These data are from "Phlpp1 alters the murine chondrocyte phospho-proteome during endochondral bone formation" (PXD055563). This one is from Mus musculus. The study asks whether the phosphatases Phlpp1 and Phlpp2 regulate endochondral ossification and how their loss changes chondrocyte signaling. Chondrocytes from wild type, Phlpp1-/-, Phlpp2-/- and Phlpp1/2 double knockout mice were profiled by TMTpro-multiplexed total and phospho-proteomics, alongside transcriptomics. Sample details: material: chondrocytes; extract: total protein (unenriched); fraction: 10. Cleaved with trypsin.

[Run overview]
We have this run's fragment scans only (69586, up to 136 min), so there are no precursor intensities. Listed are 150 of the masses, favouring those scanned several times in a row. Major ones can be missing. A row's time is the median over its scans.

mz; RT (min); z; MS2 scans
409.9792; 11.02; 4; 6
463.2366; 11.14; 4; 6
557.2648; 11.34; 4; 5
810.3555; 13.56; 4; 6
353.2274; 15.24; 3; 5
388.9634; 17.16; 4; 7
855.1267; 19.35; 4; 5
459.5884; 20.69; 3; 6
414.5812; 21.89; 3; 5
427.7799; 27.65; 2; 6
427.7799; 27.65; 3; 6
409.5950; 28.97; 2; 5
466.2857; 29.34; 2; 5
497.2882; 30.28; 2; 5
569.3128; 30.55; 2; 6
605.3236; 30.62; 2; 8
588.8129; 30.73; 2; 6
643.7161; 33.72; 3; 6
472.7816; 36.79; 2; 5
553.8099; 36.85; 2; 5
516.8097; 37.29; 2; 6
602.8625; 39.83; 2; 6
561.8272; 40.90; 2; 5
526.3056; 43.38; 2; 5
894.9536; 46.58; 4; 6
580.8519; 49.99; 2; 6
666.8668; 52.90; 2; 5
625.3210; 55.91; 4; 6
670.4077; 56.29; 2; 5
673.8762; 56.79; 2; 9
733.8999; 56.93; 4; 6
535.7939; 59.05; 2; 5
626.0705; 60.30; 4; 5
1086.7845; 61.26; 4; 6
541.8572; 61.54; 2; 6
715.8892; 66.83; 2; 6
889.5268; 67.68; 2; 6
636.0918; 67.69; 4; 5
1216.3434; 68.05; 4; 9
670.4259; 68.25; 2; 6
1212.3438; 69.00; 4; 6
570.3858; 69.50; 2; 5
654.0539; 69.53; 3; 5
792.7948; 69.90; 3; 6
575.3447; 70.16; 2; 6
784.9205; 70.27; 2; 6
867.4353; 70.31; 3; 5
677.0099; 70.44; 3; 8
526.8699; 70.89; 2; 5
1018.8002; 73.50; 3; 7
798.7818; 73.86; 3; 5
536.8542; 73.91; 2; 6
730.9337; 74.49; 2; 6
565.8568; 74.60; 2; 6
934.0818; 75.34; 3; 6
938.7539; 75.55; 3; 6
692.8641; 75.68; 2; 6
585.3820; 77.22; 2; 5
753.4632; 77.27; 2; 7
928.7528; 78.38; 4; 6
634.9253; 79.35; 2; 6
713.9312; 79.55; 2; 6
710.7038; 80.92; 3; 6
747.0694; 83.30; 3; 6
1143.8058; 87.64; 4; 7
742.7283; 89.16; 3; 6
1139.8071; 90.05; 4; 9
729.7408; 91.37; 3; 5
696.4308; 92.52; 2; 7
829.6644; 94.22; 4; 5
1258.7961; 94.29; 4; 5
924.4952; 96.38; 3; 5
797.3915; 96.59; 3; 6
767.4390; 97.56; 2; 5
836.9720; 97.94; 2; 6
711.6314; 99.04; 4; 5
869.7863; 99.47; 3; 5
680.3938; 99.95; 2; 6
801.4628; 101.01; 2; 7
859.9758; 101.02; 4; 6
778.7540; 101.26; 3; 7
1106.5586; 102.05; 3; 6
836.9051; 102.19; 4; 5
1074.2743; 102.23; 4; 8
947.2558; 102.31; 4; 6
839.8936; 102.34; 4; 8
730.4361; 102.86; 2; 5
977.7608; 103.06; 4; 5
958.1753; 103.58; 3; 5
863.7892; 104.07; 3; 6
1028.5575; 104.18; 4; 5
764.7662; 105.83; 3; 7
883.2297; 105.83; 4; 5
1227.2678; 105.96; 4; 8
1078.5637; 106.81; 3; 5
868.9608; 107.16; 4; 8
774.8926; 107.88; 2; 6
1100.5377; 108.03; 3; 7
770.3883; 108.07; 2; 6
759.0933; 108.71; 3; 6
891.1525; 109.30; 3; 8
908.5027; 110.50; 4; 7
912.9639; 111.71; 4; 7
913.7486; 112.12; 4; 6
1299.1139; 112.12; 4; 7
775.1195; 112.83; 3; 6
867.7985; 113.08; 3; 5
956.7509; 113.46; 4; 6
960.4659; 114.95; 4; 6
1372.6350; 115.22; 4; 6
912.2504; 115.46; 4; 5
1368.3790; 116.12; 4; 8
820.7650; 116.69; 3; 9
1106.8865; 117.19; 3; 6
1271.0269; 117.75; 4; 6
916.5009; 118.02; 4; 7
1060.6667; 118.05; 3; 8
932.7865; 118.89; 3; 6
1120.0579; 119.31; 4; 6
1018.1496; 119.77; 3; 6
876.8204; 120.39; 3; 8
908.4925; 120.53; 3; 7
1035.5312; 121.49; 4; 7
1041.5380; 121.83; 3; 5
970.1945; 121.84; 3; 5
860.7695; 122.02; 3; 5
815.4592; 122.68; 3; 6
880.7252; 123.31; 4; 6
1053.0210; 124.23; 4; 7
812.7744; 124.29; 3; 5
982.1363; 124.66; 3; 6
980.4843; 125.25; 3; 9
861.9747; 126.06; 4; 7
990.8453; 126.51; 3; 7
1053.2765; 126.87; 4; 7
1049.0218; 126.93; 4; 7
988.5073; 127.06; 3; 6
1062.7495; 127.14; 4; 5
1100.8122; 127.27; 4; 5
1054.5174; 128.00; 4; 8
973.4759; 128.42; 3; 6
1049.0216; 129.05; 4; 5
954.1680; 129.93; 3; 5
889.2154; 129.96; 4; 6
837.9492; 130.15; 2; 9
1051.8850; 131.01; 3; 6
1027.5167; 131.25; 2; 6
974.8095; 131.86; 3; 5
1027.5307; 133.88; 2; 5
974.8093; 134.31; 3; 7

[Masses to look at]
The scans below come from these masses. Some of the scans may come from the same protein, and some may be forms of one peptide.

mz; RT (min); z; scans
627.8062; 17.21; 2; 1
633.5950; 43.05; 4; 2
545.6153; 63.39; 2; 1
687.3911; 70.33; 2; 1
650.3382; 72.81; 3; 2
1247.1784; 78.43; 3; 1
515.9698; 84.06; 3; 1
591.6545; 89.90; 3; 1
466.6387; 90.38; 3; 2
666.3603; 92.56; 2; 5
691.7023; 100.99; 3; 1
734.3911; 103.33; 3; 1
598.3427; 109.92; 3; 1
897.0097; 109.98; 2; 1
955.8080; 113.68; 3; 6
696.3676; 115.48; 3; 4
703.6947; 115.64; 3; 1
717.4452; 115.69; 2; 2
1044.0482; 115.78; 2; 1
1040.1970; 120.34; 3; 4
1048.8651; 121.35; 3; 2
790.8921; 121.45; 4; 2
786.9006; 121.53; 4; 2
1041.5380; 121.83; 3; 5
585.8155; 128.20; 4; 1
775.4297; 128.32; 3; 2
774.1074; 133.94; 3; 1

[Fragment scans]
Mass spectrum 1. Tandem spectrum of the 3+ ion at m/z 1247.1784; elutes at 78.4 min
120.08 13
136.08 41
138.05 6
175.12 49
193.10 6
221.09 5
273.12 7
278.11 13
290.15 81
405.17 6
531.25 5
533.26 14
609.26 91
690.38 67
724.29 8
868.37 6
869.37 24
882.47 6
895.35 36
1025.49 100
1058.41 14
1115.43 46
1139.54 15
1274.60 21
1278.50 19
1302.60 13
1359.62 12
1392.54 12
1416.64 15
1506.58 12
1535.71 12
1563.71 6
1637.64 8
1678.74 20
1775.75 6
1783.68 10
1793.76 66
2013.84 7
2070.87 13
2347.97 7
Peak labels: 1025.49 is b7; 609.26 is y5; 290.15 is y2; 690.38 is b4; 1793.76 is b15; 175.12 is y1; 1115.43 is y10; 136.08 is Y immonium; 895.35 is y8; 1274.60 is a10; 1678.74 is b14; 1278.50 is y11; 1139.54 is b9; 1416.64 is b12; 1058.41 is y9; 120.08 is F immonium; 2070.87 is b18; 1302.60 is b10; 278.11 is internal-YN; 1392.54 is y12; 1359.62 is b11; 1506.58 is y13; 1535.71 is a13; 1783.68 is y16; 724.29 is y6; 273.12 is y2-NH3; 2347.97 is b20; 2013.84 is b17; 193.10 is internal-GY-CO; 1563.71 is b13; 405.17 is y3; 1775.75 is b15-H2O; 221.09 is internal-GY
Peptide candidates:
* (tmtpro)-RGGDGYDGGYGGFDDYGGYNNYGYGNDGFDDR: 99%

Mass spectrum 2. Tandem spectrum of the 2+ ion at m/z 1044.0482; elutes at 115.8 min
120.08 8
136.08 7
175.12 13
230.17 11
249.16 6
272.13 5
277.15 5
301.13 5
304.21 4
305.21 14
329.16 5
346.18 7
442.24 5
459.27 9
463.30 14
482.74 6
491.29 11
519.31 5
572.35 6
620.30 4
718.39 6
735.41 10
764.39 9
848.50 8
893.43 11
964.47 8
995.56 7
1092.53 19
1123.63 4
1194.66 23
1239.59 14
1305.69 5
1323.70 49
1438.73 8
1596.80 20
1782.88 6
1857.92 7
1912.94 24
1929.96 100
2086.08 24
Peak labels: 1323.70 is y11; 1194.66 is y10; 1596.80 is y14; 1092.53 is b7; 305.21 is whole tag; 463.30 is a1; 1239.59 is b8; 175.12 is y1; 893.43 is b5; 491.29 is b1; 735.41 is y6; 459.27 is y4; 764.39 is b4; 848.50 is y7; 964.47 is b6; 1438.73 is y12; 120.08 is F immonium; 136.08 is Y immonium; 346.18 is y3; 995.56 is y8; 572.35 is y5; 718.39 is y6-NH3; 249.16 is internal-IY-CO; 442.24 is y4-NH3; 1305.69 is y11-H2O; 277.15 is internal-IY; 272.13 is y2-NH3; 329.16 is y3-NH3; 1123.63 is y9
Peptide candidates:
* (tmtpro)-WGTDEAQFIYILGNR: 99%

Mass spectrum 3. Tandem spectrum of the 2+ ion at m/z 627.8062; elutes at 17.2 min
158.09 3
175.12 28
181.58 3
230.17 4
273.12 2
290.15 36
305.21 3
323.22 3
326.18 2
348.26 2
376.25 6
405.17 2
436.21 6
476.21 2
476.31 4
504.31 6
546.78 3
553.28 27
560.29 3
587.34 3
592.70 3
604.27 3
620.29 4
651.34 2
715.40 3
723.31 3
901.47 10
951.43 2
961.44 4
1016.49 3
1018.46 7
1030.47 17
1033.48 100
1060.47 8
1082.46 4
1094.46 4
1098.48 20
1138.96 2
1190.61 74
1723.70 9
Peak labels: 290.15 is y2; 175.12 is y1; 901.47 is b6-CH4SO; 376.25 is b1; 504.31 is b2; 476.31 is a2; 715.40 is b4-CH4SO; 1016.49 is b7-CH4SO; 587.34 is b3-CH4SO; 305.21 is whole tag; 604.27 is y5; 158.09 is y1-NH3; 273.12 is y2-NH3; 348.26 is a1; 405.17 is y3; 476.21 is y4; 651.34 is b3
Peptide candidates:
* (tmtpro)-AQM(ox)QADDR: 99%

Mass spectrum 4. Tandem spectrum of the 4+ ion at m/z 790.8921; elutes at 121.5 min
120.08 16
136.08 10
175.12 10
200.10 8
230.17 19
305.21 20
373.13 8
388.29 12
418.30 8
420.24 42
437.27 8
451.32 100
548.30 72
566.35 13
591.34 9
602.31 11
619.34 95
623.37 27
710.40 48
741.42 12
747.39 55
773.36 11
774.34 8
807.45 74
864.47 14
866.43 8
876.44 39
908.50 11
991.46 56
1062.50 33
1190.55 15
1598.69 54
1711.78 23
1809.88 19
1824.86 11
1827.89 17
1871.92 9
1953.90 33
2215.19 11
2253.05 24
Peak labels: 451.32 is y1; 619.34 is b3; 807.45 is y5; 548.30 is b2; 991.46 is b6; 747.39 is b4; 1598.69 is b12; 710.40 is y4; 420.24 is b1; 876.44 is b5; 1953.90 is b15; 1062.50 is b7; 623.37 is y3; 2253.05 is b18; 1711.78 is b13; 305.21 is whole tag; 1190.55 is b8; 566.35 is y2; 908.50 is y6; 1824.86 is b14; 602.31 is b3-NH3; 591.34 is a3; 1871.92 is y15; 200.10 is internal-QA; 373.13 is internal-QED
Peptide candidates:
* (tmtpro)-DQAQEDAQVAAEILEIADTPSGDK(tmtpro), carrying a calcium ion in place of two protons (+37.947 Da) at an undetermined site: 90%

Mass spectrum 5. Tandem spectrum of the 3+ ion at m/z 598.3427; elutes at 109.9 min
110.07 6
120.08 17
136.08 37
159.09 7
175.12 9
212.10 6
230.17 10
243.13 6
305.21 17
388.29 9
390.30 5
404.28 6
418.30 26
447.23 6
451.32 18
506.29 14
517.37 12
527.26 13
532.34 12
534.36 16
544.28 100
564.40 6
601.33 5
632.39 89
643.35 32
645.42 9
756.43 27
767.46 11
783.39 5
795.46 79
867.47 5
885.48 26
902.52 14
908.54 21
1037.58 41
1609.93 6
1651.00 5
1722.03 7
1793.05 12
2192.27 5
Peak labels: 544.28 is y5; 632.39 is b3; 795.46 is b4; 1037.58 is b6; 136.08 is Y immonium; 643.35 is y6; 756.43 is y7; 418.30 is b1; 885.48 is y8; 908.54 is b5; 305.21 is whole tag; 527.26 is y5-NH3; 517.37 is b2; 767.46 is a4; 175.12 is y1; 243.13 is internal-LE; 447.23 is y4; 212.10 is internal-PN; 390.30 is a1; 867.47 is y8-H2O
Peptide candidates:
* (tmtpro)-LVDYLEIVPNTGR: 99%

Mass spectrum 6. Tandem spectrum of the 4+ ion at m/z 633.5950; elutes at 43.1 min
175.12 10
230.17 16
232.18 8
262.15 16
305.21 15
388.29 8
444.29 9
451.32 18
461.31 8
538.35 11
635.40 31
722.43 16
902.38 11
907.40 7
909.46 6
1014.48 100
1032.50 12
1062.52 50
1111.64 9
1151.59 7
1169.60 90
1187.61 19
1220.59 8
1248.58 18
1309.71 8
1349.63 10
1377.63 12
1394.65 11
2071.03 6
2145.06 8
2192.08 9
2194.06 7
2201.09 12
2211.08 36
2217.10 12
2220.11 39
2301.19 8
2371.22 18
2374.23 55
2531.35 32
Peak labels: 1062.52 is b6; 2531.35 is precursor; 635.40 is y3; 451.32 is y1; 1248.58 is b8; 722.43 is y4; 305.21 is whole tag; 1377.63 is b9; 538.35 is y2; 1349.63 is a9; 1220.59 is a8; 461.31 is b1; 2071.03 is y13
Peptide candidates:
* (tmtpro)-RPMEEDGEEK(tmtpro)SPSK(tmtpro): 99%

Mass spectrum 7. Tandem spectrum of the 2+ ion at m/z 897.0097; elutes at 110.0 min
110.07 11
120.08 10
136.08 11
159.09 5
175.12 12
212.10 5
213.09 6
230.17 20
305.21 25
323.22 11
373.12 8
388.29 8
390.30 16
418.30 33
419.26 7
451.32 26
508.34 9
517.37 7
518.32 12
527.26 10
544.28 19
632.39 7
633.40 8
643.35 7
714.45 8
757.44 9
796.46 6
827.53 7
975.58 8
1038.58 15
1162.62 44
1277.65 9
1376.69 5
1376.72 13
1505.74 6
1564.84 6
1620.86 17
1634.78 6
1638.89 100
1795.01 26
The same neutral mass as scan 5, at another charge and at about the same time. Recurring here: scan 5's b1, b2, b3, y1, y5 and y6.
Peak labels: 418.30 is b1; 305.21 is whole tag; 544.28 is y5; 390.30 is a1; 175.12 is y1; 136.08 is Y immonium; 527.26 is y5-NH3; 517.37 is b2; 643.35 is y6; 632.39 is b3
Peptide candidates:
* (tmtpro)-LVDYLEIVPNTGR: 99%

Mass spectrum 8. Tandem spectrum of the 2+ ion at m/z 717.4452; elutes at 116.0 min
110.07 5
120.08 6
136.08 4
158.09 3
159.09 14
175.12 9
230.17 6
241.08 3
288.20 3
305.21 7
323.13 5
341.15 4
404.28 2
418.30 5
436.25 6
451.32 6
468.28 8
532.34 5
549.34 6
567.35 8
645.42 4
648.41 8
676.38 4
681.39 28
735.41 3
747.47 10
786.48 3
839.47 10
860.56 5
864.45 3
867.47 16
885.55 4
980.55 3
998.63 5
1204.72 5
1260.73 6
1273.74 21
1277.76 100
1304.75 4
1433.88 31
Peak labels: 1433.88 is precursor; 747.47 is b4; 175.12 is y1; 648.41 is b3; 305.21 is whole tag; 436.25 is b1; 549.34 is b2; 998.63 is y9; 860.56 is b5; 885.55 is y8; 158.09 is y1-NH3; 786.48 is y7
Peptide candidates:
* (tmtpro)-MLVVLLQGTR: 99%

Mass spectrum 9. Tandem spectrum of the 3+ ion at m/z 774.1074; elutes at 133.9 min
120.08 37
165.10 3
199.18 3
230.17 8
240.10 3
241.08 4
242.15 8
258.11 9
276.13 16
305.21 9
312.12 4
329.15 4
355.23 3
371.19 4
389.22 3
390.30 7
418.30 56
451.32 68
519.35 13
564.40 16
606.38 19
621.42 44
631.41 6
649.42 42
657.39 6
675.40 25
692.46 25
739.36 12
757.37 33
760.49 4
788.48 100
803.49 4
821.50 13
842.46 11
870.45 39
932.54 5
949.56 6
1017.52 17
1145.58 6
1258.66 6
Peak labels: 451.32 is y1; 418.30 is b1; 621.42 is y3; 870.45 is b5; 120.08 is F immonium; 757.37 is b4; 692.46 is y4; 606.38 is b3; 1017.52 is b6; 564.40 is y2; 276.13 is internal-FQ; 821.50 is y5; 519.35 is b2; 739.36 is b4-H2O; 842.46 is a5; 258.11 is internal-QE; 305.21 is whole tag; 242.15 is internal-QL; 390.30 is a1; 1145.58 is b7; 949.56 is y6; 1258.66 is b8; 932.54 is y6-NH3; 371.19 is internal-LQE; 329.15 is internal-QEA; 803.49 is y5-H2O; 355.23 is internal-QLL; 240.10 is internal-QE-H2O; 389.22 is internal-IFQ
Peptide candidates:
* (tmtpro)-ITSC(triox)IFQLLQEAGIK(tmtpro): 90%

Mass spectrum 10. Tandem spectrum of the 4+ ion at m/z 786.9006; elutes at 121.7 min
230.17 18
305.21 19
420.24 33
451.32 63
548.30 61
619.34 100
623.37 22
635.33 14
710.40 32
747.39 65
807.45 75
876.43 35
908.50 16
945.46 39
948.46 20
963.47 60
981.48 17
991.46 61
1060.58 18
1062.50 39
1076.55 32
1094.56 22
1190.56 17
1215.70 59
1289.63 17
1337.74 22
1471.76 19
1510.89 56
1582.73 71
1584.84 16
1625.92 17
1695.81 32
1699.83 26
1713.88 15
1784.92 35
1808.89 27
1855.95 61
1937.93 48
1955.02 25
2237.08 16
Against scan 4, this peptide measures about 15.97 Da lighter. The peaks in common include that scan's b6, b7, b8, y1, y3, y4, y5 and y6. Moved by the same mass: that scan's b15 to 1937.93, b18 to 2237.08, y15 to 1855.95.
Peak labels: 619.34 is b3; 807.45 is y5; 747.39 is b4; 451.32 is y1; 991.46 is b6; 548.30 is b2; 1855.95 is y15; 963.47 is a6; 1937.93 is b15; 1062.50 is b7; 876.43 is b5; 1784.92 is y14; 420.24 is b1; 1076.55 is y8-H2O; 710.40 is y4; 1955.02 is y16; 1094.56 is y8; 623.37 is y3; 1471.76 is y11; 305.21 is whole tag; 1289.63 is b9; 1190.56 is b8; 2237.08 is b18; 908.50 is y6; 1584.84 is y12; 1713.88 is y13
Peptide candidates:
* (tmtpro)-DQAQEDAQVAAEILEIADTPSGDK(tmtpro) and a sodium ion in place of a proton (+21.982 Da), position not fixed by the fragments: 90%

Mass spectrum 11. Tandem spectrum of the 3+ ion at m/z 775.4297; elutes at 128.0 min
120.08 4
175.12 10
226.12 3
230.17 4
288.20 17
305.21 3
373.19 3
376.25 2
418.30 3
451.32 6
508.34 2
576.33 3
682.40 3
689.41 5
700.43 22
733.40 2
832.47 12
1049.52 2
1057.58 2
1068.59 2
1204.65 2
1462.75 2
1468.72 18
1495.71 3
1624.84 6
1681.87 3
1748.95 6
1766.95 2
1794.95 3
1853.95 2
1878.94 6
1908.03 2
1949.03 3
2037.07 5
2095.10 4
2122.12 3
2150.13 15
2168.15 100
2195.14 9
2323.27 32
Peak labels: nothing assigned
Peptide candidates: no confident match

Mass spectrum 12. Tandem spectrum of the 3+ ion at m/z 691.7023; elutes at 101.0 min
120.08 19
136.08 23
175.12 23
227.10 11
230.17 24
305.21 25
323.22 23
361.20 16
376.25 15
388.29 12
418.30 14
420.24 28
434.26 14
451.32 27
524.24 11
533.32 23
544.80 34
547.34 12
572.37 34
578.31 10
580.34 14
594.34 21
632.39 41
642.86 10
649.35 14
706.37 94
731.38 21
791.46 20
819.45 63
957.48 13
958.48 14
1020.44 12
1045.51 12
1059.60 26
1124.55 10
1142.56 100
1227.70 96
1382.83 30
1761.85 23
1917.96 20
Peak labels: 706.37 is b5; 819.45 is b6; 420.24 is b1; 305.21 is whole tag; 175.12 is y1; 731.38 is y5; 791.46 is a6; 361.20 is y2; 958.48 is y7 M+1; 649.35 is b4; 957.48 is y7; 578.31 is b3
Peptide candidates:
* (tmtpro)-N(deam)GTAGLIPSPELQEWR: 99%

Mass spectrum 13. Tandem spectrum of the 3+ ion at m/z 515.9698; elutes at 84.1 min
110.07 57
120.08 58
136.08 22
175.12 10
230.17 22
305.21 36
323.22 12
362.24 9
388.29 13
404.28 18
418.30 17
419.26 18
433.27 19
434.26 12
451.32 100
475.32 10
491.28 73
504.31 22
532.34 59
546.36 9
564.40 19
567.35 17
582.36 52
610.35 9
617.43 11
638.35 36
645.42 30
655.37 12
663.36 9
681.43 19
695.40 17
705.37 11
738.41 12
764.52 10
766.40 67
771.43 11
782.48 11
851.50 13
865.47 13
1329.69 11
Peak labels: 451.32 is y1; 491.28 is b2; 766.40 is b4; 120.08 is F immonium; 582.36 is y2; 638.35 is b3; 305.21 is whole tag; 681.43 is y3; 865.47 is b5; 738.41 is a4; 362.24 is b1; 610.35 is a3
Peptide candidates:
* (tmtpro)-GEFQVVMK(tmtpro): 99%

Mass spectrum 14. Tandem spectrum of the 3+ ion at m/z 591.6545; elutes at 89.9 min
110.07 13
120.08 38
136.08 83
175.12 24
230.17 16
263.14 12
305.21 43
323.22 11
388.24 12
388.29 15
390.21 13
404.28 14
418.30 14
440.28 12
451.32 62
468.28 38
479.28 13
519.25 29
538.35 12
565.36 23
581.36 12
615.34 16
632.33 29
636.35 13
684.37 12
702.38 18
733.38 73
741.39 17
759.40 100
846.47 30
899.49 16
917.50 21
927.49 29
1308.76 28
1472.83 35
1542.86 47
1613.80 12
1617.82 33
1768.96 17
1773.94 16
Peak labels: 759.40 is b4; 136.08 is Y immonium; 733.38 is y6; 305.21 is whole tag; 468.28 is b1; 120.08 is F immonium; 846.47 is y7; 632.33 is y5; 519.25 is y4; 927.49 is b6; 175.12 is y1; 917.50 is y8; 702.38 is b3; 741.39 is b4-H2O; 899.49 is y8-H2O; 615.34 is b2; 390.21 is y3; 684.37 is b3-H2O; 440.28 is a1
Peptide candidates:
* (tmtpro)-YFSGPAITLENTR: 99%

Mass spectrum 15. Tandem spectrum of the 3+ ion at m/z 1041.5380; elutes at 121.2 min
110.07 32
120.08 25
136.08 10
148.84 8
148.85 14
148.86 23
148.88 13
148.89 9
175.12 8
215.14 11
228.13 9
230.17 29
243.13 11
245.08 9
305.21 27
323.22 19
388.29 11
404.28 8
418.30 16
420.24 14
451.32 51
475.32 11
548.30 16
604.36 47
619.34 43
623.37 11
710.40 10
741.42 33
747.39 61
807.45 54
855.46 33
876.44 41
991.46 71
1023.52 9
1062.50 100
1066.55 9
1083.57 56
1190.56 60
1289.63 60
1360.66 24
Relative to scan 10, the neutral mass is about 21.98 Da lighter. Recurring here: that scan's b6, b7, b8, b9, y1, y3, y4 and y5.
Peak labels: 1062.50 is b7; 991.46 is b6; 747.39 is b4; 1289.63 is b9; 1190.56 is b8; 807.45 is y5; 451.32 is y1; 619.34 is b3; 876.44 is b5; 305.21 is whole tag; 1360.66 is b10; 548.30 is b2; 420.24 is b1; 215.14 is internal-EI-CO; 243.13 is internal-EI; 623.37 is y3; 710.40 is y4; 228.13 is internal-QV; 1023.52 is y7; 245.08 is internal-ED
Peptide candidates:
* (tmtpro)-DQAQEDAQVAAEILEIADTPSGDK(tmtpro): 99%

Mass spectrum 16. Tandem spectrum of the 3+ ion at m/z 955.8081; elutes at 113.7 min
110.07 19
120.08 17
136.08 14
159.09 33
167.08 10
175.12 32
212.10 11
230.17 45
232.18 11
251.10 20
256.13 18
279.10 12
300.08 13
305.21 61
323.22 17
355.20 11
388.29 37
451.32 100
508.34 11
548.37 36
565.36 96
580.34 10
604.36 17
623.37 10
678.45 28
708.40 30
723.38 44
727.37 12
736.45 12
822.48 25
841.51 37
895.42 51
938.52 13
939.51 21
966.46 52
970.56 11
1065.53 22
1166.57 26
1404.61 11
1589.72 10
Peak labels: nothing assigned
Peptide candidates: unknown

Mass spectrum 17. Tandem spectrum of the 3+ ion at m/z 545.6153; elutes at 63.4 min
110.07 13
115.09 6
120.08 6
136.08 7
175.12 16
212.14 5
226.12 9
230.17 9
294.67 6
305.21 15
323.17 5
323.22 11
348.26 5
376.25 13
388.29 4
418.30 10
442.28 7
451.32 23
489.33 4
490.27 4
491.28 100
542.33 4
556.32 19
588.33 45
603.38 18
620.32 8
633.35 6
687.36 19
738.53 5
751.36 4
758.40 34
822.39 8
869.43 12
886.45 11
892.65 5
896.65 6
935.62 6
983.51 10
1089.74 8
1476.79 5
Peak labels: 491.28 is b2; 588.33 is b3; 758.40 is y7-CH4SO; 687.36 is y6-CH4SO; 556.32 is y5-CH4SO; 175.12 is y1; 305.21 is whole tag; 376.25 is b1; 886.45 is y8-CH4SO; 983.51 is y9-CH4SO; 822.39 is y7; 620.32 is y5; 442.28 is y4-CH4SO; 323.17 is internal-PPQ; 348.26 is a1; 751.36 is y6
Peptide candidates:
* (tmtpro)-ADPPQAMNALM(ox)R: 80%
* (tmtpro)-ADPPQAM(ox)NALMR: 15%
Positional isomers that this scan does not fully resolve.

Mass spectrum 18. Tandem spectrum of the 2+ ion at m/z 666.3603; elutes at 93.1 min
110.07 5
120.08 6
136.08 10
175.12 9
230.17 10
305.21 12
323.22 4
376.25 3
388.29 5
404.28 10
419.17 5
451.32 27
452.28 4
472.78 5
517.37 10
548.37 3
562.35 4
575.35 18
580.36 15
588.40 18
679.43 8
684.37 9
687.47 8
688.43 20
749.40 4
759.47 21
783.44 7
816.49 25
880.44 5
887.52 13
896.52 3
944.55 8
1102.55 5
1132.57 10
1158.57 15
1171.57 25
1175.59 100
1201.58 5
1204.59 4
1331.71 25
Peak labels: 1331.71 is precursor; 305.21 is whole tag; 175.12 is y1; 684.37 is b3; 783.44 is b4; 120.08 is F immonium; 880.44 is y7; 419.17 is y3-NH3; 452.28 is b1; 749.40 is y6; 896.52 is b5
Peptide candidates:
* (tmtpro)-FMTVLC(cam)TR: 90%

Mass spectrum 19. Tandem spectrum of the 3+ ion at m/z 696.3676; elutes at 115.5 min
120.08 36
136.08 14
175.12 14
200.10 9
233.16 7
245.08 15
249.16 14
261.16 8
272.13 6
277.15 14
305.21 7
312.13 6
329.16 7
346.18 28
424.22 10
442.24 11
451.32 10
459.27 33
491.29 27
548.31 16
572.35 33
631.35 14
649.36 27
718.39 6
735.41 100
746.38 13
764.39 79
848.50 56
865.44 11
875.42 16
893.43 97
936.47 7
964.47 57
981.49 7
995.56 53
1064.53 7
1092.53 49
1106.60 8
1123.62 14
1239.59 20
The same neutral mass as scan 2, at another charge and at about the same time. Recurring here: that scan's y1, y3, y4, y5, y6, y7, y8 and y9.
Peak labels: 735.41 is y6; 893.43 is b5; 764.39 is b4; 964.47 is b6; 848.50 is y7; 995.56 is y8; 1092.53 is b7; 120.08 is F immonium; 459.27 is y4; 572.35 is y5; 346.18 is y3; 649.36 is b3; 491.29 is b1; 1239.59 is b8; 548.31 is b2; 875.42 is b5-H2O; 245.08 is internal-DE; 175.12 is y1; 277.15 is internal-IY; 631.35 is b3-H2O; 249.16 is internal-IY-CO; 1123.62 is y9; 136.08 is Y immonium; 746.38 is b4-H2O; 442.24 is y4-NH3; 865.44 is a5; 200.10 is internal-AQ; 1106.60 is y9-NH3; 261.16 is internal-FI; 305.21 is whole tag; 1064.53 is a7; 936.47 is a6; 233.16 is internal-FI-CO; 329.16 is y3-NH3; 718.39 is y6-NH3; 272.13 is y2-NH3
Peptide candidates:
* (tmtpro)-WGTDEAQFIYILGNR: 99%

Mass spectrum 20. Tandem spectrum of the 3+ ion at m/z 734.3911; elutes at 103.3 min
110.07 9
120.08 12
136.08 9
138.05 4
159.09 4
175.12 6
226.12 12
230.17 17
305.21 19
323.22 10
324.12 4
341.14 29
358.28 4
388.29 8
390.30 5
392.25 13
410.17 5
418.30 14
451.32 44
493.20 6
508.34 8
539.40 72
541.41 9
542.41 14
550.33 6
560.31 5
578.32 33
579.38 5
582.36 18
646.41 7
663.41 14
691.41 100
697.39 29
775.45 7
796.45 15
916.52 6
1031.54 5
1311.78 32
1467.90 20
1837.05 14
Peak labels: 691.41 is b3; 451.32 is y1; 578.32 is b2; 697.39 is y3; 341.14 is internal-PQD; 305.21 is whole tag; 582.36 is y2; 796.45 is y4; 663.41 is a3; 392.25 is b1; 226.12 is internal-PQ; 550.33 is a2; 916.52 is b5; 560.31 is b2-H2O; 1031.54 is b6; 159.09 is W immonium
Peptide candidates:
* (tmtpro)-SWLPQDC(cam)TLVDMK(tmtpro): 99%

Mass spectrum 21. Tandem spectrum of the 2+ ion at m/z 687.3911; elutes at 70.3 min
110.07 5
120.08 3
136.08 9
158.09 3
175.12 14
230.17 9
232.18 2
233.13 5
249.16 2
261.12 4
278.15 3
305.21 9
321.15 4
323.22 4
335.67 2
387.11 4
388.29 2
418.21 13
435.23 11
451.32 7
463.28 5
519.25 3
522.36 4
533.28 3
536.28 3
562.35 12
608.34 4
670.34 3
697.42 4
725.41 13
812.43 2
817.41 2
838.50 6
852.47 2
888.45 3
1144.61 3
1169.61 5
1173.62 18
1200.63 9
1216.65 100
Peak labels: 175.12 is y1; 418.21 is y3-NH3; 725.41 is b4; 562.35 is b3; 435.23 is y3; 305.21 is whole tag; 136.08 is Y immonium; 838.50 is b5; 463.28 is b2; 321.15 is y2-NH3; 697.42 is a4; 158.09 is y1-NH3; 519.25 is y4-NH3; 536.28 is y4; 812.43 is y6
Peptide candidates:
* (tmtpro)-GTVYLTPYR: 99%

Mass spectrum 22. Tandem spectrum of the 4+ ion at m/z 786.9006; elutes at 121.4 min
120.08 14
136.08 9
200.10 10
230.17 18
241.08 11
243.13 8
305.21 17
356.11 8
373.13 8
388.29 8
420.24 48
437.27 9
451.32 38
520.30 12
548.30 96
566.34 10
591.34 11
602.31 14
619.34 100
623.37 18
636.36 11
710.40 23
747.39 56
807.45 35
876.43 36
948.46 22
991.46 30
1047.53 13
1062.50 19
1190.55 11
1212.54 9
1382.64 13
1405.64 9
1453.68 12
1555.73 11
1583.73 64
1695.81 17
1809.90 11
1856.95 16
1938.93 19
Peak labels: nothing assigned
Peptide candidates: unknown

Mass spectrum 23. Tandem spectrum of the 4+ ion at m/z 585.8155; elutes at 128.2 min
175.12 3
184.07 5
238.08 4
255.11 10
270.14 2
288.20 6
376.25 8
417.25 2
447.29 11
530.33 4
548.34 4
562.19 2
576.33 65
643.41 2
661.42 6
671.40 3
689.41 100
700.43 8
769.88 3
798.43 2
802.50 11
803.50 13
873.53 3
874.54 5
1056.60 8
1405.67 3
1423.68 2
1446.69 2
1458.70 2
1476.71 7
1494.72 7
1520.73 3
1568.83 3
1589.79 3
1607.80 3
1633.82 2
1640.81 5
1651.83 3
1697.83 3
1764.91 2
Peak labels: 689.41 is b4; 576.33 is b3; 447.29 is b2; 802.50 is b5; 376.25 is b1; 1056.60 is b8-H2O; 700.43 is y6; 288.20 is y2; 661.42 is a4; 1640.81 is b14; 548.34 is a3; 530.33 is y4; 175.12 is y1; 1520.73 is y15-H2O; 873.53 is b6; 671.40 is b4-H2O; 1651.83 is y16; 1697.83 is b15; 769.88 is y15^2; 643.41 is y5; 417.25 is y3; 1764.91 is y17; 1633.82 is y16-H2O
Peptide candidates:
* (tmtpro)-AAELIANSLATAGDGLIELR, carrying a calcium ion in place of two protons (+37.947 Da) at an undetermined site: 90%

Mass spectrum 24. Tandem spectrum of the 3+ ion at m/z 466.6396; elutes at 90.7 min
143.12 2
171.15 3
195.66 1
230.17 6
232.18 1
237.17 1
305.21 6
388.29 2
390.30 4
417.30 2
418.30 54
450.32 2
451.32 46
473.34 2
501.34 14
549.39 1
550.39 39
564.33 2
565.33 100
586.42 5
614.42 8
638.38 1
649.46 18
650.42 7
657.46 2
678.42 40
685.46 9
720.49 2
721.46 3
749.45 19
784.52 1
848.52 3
Peak labels: 565.33 is b2; 418.30 is b1; 451.32 is y1; 678.42 is b3; 550.39 is y2; 749.45 is b4; 649.46 is y3; 501.34 is b2-CH4SO; 685.46 is b4-CH4SO; 614.42 is b3-CH4SO; 650.42 is a3; 305.21 is whole tag; 390.30 is a1; 848.52 is b5; 721.46 is a4; 720.49 is y4; 417.30 is y5^2; 784.52 is b5-CH4SO
Peptide candidates:
* (tmtpro)-LM(ox)LAVVK(tmtpro): 99%

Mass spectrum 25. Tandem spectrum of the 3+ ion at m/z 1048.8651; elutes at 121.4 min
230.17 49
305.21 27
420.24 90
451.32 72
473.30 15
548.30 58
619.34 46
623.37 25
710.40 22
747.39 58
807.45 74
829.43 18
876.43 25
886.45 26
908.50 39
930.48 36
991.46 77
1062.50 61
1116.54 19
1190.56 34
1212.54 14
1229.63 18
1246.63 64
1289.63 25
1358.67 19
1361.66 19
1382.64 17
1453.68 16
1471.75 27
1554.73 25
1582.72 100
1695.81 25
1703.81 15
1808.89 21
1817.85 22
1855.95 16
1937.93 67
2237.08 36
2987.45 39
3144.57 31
Peak labels: nothing assigned
Peptide candidates: unknown

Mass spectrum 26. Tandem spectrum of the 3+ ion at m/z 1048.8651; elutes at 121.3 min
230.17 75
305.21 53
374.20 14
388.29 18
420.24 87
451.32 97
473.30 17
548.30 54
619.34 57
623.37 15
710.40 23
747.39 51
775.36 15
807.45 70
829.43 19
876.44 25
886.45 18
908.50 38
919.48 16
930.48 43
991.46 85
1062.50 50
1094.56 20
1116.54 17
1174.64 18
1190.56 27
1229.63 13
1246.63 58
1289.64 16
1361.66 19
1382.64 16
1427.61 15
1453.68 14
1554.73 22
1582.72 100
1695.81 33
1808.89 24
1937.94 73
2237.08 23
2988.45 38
Peak labels: nothing assigned
Peptide candidates: no reliable match

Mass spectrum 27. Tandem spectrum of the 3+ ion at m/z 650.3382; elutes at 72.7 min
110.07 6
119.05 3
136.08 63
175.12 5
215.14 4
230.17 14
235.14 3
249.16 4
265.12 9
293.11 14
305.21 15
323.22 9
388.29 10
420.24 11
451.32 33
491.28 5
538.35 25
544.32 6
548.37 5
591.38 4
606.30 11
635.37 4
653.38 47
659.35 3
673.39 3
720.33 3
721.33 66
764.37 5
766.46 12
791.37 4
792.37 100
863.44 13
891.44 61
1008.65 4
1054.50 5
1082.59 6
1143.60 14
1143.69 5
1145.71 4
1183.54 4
Peak labels: 792.37 is b5; 721.33 is b4; 136.08 is Y immonium; 891.44 is b6; 653.38 is y3; 451.32 is y1; 538.35 is y2; 305.21 is whole tag; 293.11 is internal-YE; 863.44 is a6; 766.46 is y4; 606.30 is b3; 420.24 is b1; 265.12 is internal-YE-CO; 764.37 is a5; 1054.50 is b7; 491.28 is b2; 1183.54 is b8; 635.37 is y3-H2O
Peptide candidates:
* (tmtpro)-DADDAVYELN(deam)SK(tmtpro): 99%

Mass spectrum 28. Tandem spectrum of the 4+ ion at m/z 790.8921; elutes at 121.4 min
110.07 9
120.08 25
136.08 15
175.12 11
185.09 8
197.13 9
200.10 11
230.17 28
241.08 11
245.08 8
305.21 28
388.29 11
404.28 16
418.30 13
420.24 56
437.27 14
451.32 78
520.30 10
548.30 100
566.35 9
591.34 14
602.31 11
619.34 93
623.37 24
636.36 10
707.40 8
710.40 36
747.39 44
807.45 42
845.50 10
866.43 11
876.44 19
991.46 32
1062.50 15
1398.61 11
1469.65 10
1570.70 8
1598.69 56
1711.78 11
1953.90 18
Same neutral mass and time as scan 4, whose b7, b12, b13, b15, y2, y3, y4 and y5 recur. So it is probably the same peptide, though this scan can't settle it alone.
Peak labels: nothing assigned
Peptide candidates: no reliable match

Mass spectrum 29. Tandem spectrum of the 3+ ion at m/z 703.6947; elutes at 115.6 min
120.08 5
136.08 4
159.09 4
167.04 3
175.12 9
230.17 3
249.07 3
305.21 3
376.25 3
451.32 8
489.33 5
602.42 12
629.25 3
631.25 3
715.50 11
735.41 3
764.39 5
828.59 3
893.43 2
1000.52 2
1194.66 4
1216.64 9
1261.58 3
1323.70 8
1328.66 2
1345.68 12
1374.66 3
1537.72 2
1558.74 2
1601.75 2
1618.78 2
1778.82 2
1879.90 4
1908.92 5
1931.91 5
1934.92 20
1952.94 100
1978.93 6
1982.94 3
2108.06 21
Relative to scan 2, the neutral mass is about 21.98 Da heavier. Recurring here: scan 2's b4, y1, y6 and y10. Shifted by that mass: scan 2's b8 to 1261.58, y11 to 1345.68, y14 to 1618.78.
Peak labels: 1345.68 is y11; 175.12 is y1; 764.39 is b4; 120.08 is F immonium; 136.08 is Y immonium; 1194.66 is y10; 159.09 is W immonium; 305.21 is whole tag; 735.41 is y6; 1261.58 is b8; 1374.66 is b9; 1601.75 is y14-NH3; 1328.66 is y11-NH3; 1618.78 is y14; 1537.72 is b10
Peptide candidates:
* (tmtpro)-WGTDEAQFIYILGNR + a sodium ion in place of a proton (+21.982 Da) (site open): 90%

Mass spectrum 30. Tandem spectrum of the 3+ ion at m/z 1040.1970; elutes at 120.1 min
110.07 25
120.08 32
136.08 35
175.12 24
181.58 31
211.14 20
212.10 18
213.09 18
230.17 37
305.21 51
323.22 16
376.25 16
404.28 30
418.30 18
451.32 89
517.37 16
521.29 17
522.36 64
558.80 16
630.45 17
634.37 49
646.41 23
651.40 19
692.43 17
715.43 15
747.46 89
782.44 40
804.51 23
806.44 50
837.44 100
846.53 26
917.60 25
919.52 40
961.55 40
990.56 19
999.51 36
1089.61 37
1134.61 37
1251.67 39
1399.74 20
Peak labels: 837.44 is y4; 451.32 is y1; 305.21 is whole tag; 806.44 is b4; 919.52 is b5; 1134.61 is b8; 136.08 is Y immonium; 404.28 is b1; 646.41 is b3; 990.56 is b6; 517.37 is b2
Peptide candidates:
* (tmtpro)-VLEC(cam)LASGIVMPDGSGIYDPC(cam)EK(tmtpro): 90%
Another precursor seems to contribute: (tmtpro)-SELLVDQYFPLTQEELEMEAK(tmtpro)/3 at m/z 1040.88, with 521.29 is b2; 522.36 is y2; 634.37 is b3; 651.40 is y3; 747.46 is b4; 782.44 is y4; 846.53 is b5; 961.55 is b6; 1089.61 is b7; 1399.74 is b9

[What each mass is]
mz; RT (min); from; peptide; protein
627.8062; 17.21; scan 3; (tmtpro)-AQM(ox)QADDR; Ube4b
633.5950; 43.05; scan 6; (tmtpro)-RPMEEDGEEK(tmtpro)SPSK(tmtpro); Ilf3
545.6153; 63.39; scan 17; (tmtpro)-ADPPQAMNALM(ox)R (site uncertain); Ilf3
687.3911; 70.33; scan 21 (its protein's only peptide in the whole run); (tmtpro)-GTVYLTPYR; Wbp2 (rests on one peptide)
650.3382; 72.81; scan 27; (tmtpro)-DADDAVYELN(deam)SK(tmtpro); Srsf6
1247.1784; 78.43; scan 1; (tmtpro)-RGGDGYDGGYGGFDDYGGYNNYGYGNDGFDDR; Hnrnph3
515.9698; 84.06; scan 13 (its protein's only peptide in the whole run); (tmtpro)-GEFQVVMK(tmtpro); Pald1 (rests on one peptide)
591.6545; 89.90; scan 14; (tmtpro)-YFSGPAITLENTR; Ube4b
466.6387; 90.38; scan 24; (tmtpro)-LM(ox)LAVVK(tmtpro); Anxa6
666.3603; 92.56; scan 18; (tmtpro)-FMTVLC(cam)TR; Anxa6
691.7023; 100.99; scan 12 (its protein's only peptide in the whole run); (tmtpro)-N(deam)GTAGLIPSPELQEWR; Cask (rests on one peptide)
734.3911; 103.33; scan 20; (tmtpro)-SWLPQDC(cam)TLVDMK(tmtpro); Paics
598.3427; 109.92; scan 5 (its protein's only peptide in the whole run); (tmtpro)-LVDYLEIVPNTGR; Fbxw8 (rests on one peptide)
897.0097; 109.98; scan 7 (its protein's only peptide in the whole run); (tmtpro)-LVDYLEIVPNTGR; Fbxw8 (rests on one peptide)
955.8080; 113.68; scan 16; not assigned; -
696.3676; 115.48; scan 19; (tmtpro)-WGTDEAQFIYILGNR; Anxa6
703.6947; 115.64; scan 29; (tmtpro)-WGTDEAQFIYILGNR, carrying a sodium ion in place of a proton (+21.982 Da) at an undetermined site; Anxa6
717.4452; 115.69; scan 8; (tmtpro)-MLVVLLQGTR; Anxa6
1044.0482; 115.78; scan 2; (tmtpro)-WGTDEAQFIYILGNR; Anxa6
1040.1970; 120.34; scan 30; (tmtpro)-VLEC(cam)LASGIVMPDGSGIYDPC(cam)EK(tmtpro); Ilf3
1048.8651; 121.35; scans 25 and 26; not assigned; -
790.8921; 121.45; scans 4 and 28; (tmtpro)-DQAQEDAQVAAEILEIADTPSGDK(tmtpro), carrying a calcium ion in place of two protons (+37.947 Da) at an undetermined site; Anxa6
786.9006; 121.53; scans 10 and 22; (tmtpro)-DQAQEDAQVAAEILEIADTPSGDK(tmtpro) plus a sodium ion in place of a proton (+21.982 Da), site not determined; Anxa6
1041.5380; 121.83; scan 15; (tmtpro)-DQAQEDAQVAAEILEIADTPSGDK(tmtpro); Anxa6
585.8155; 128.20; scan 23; (tmtpro)-AAELIANSLATAGDGLIELR and a calcium ion in place of two protons (+37.947 Da), position not fixed by the fragments; Phb1
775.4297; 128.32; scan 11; not assigned; -
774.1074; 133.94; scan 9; (tmtpro)-ITSC(triox)IFQLLQEAGIK(tmtpro); Paics

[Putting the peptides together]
- Scans 2, 4, 8, 10, 15, 18, 19, 24 and 29: 5 peptides of Annexin A6 (Anxa6, P14824). These scans cover residues 157-166, 192-206, 241-247, 517-540 and 547-554 of its 673 residues.
- Scans 3 and 14: 2 peptides of Ubiquitin conjugation factor E4 B (Ube4b, Q9ES00). These scans cover residues 482-494 and 543-550 of its 1173 residues.
- Scans 6, 17 and 30: 3 peptides of Interleukin enhancer-binding factor 3 (Ilf3, Q9Z1X4). These scans cover residues 275-297, 372-385 and 397-408 of its 898 residues.
- Scans 9 and 20: 2 peptides of Bifunctional phosphoribosylaminoimidazole carboxylase/phosphoribosylaminoimidazole succinocarboxamide synthetase (Paics, Q9DCL9). These scans cover residues 60-74 and 179-191 of its 425 residues.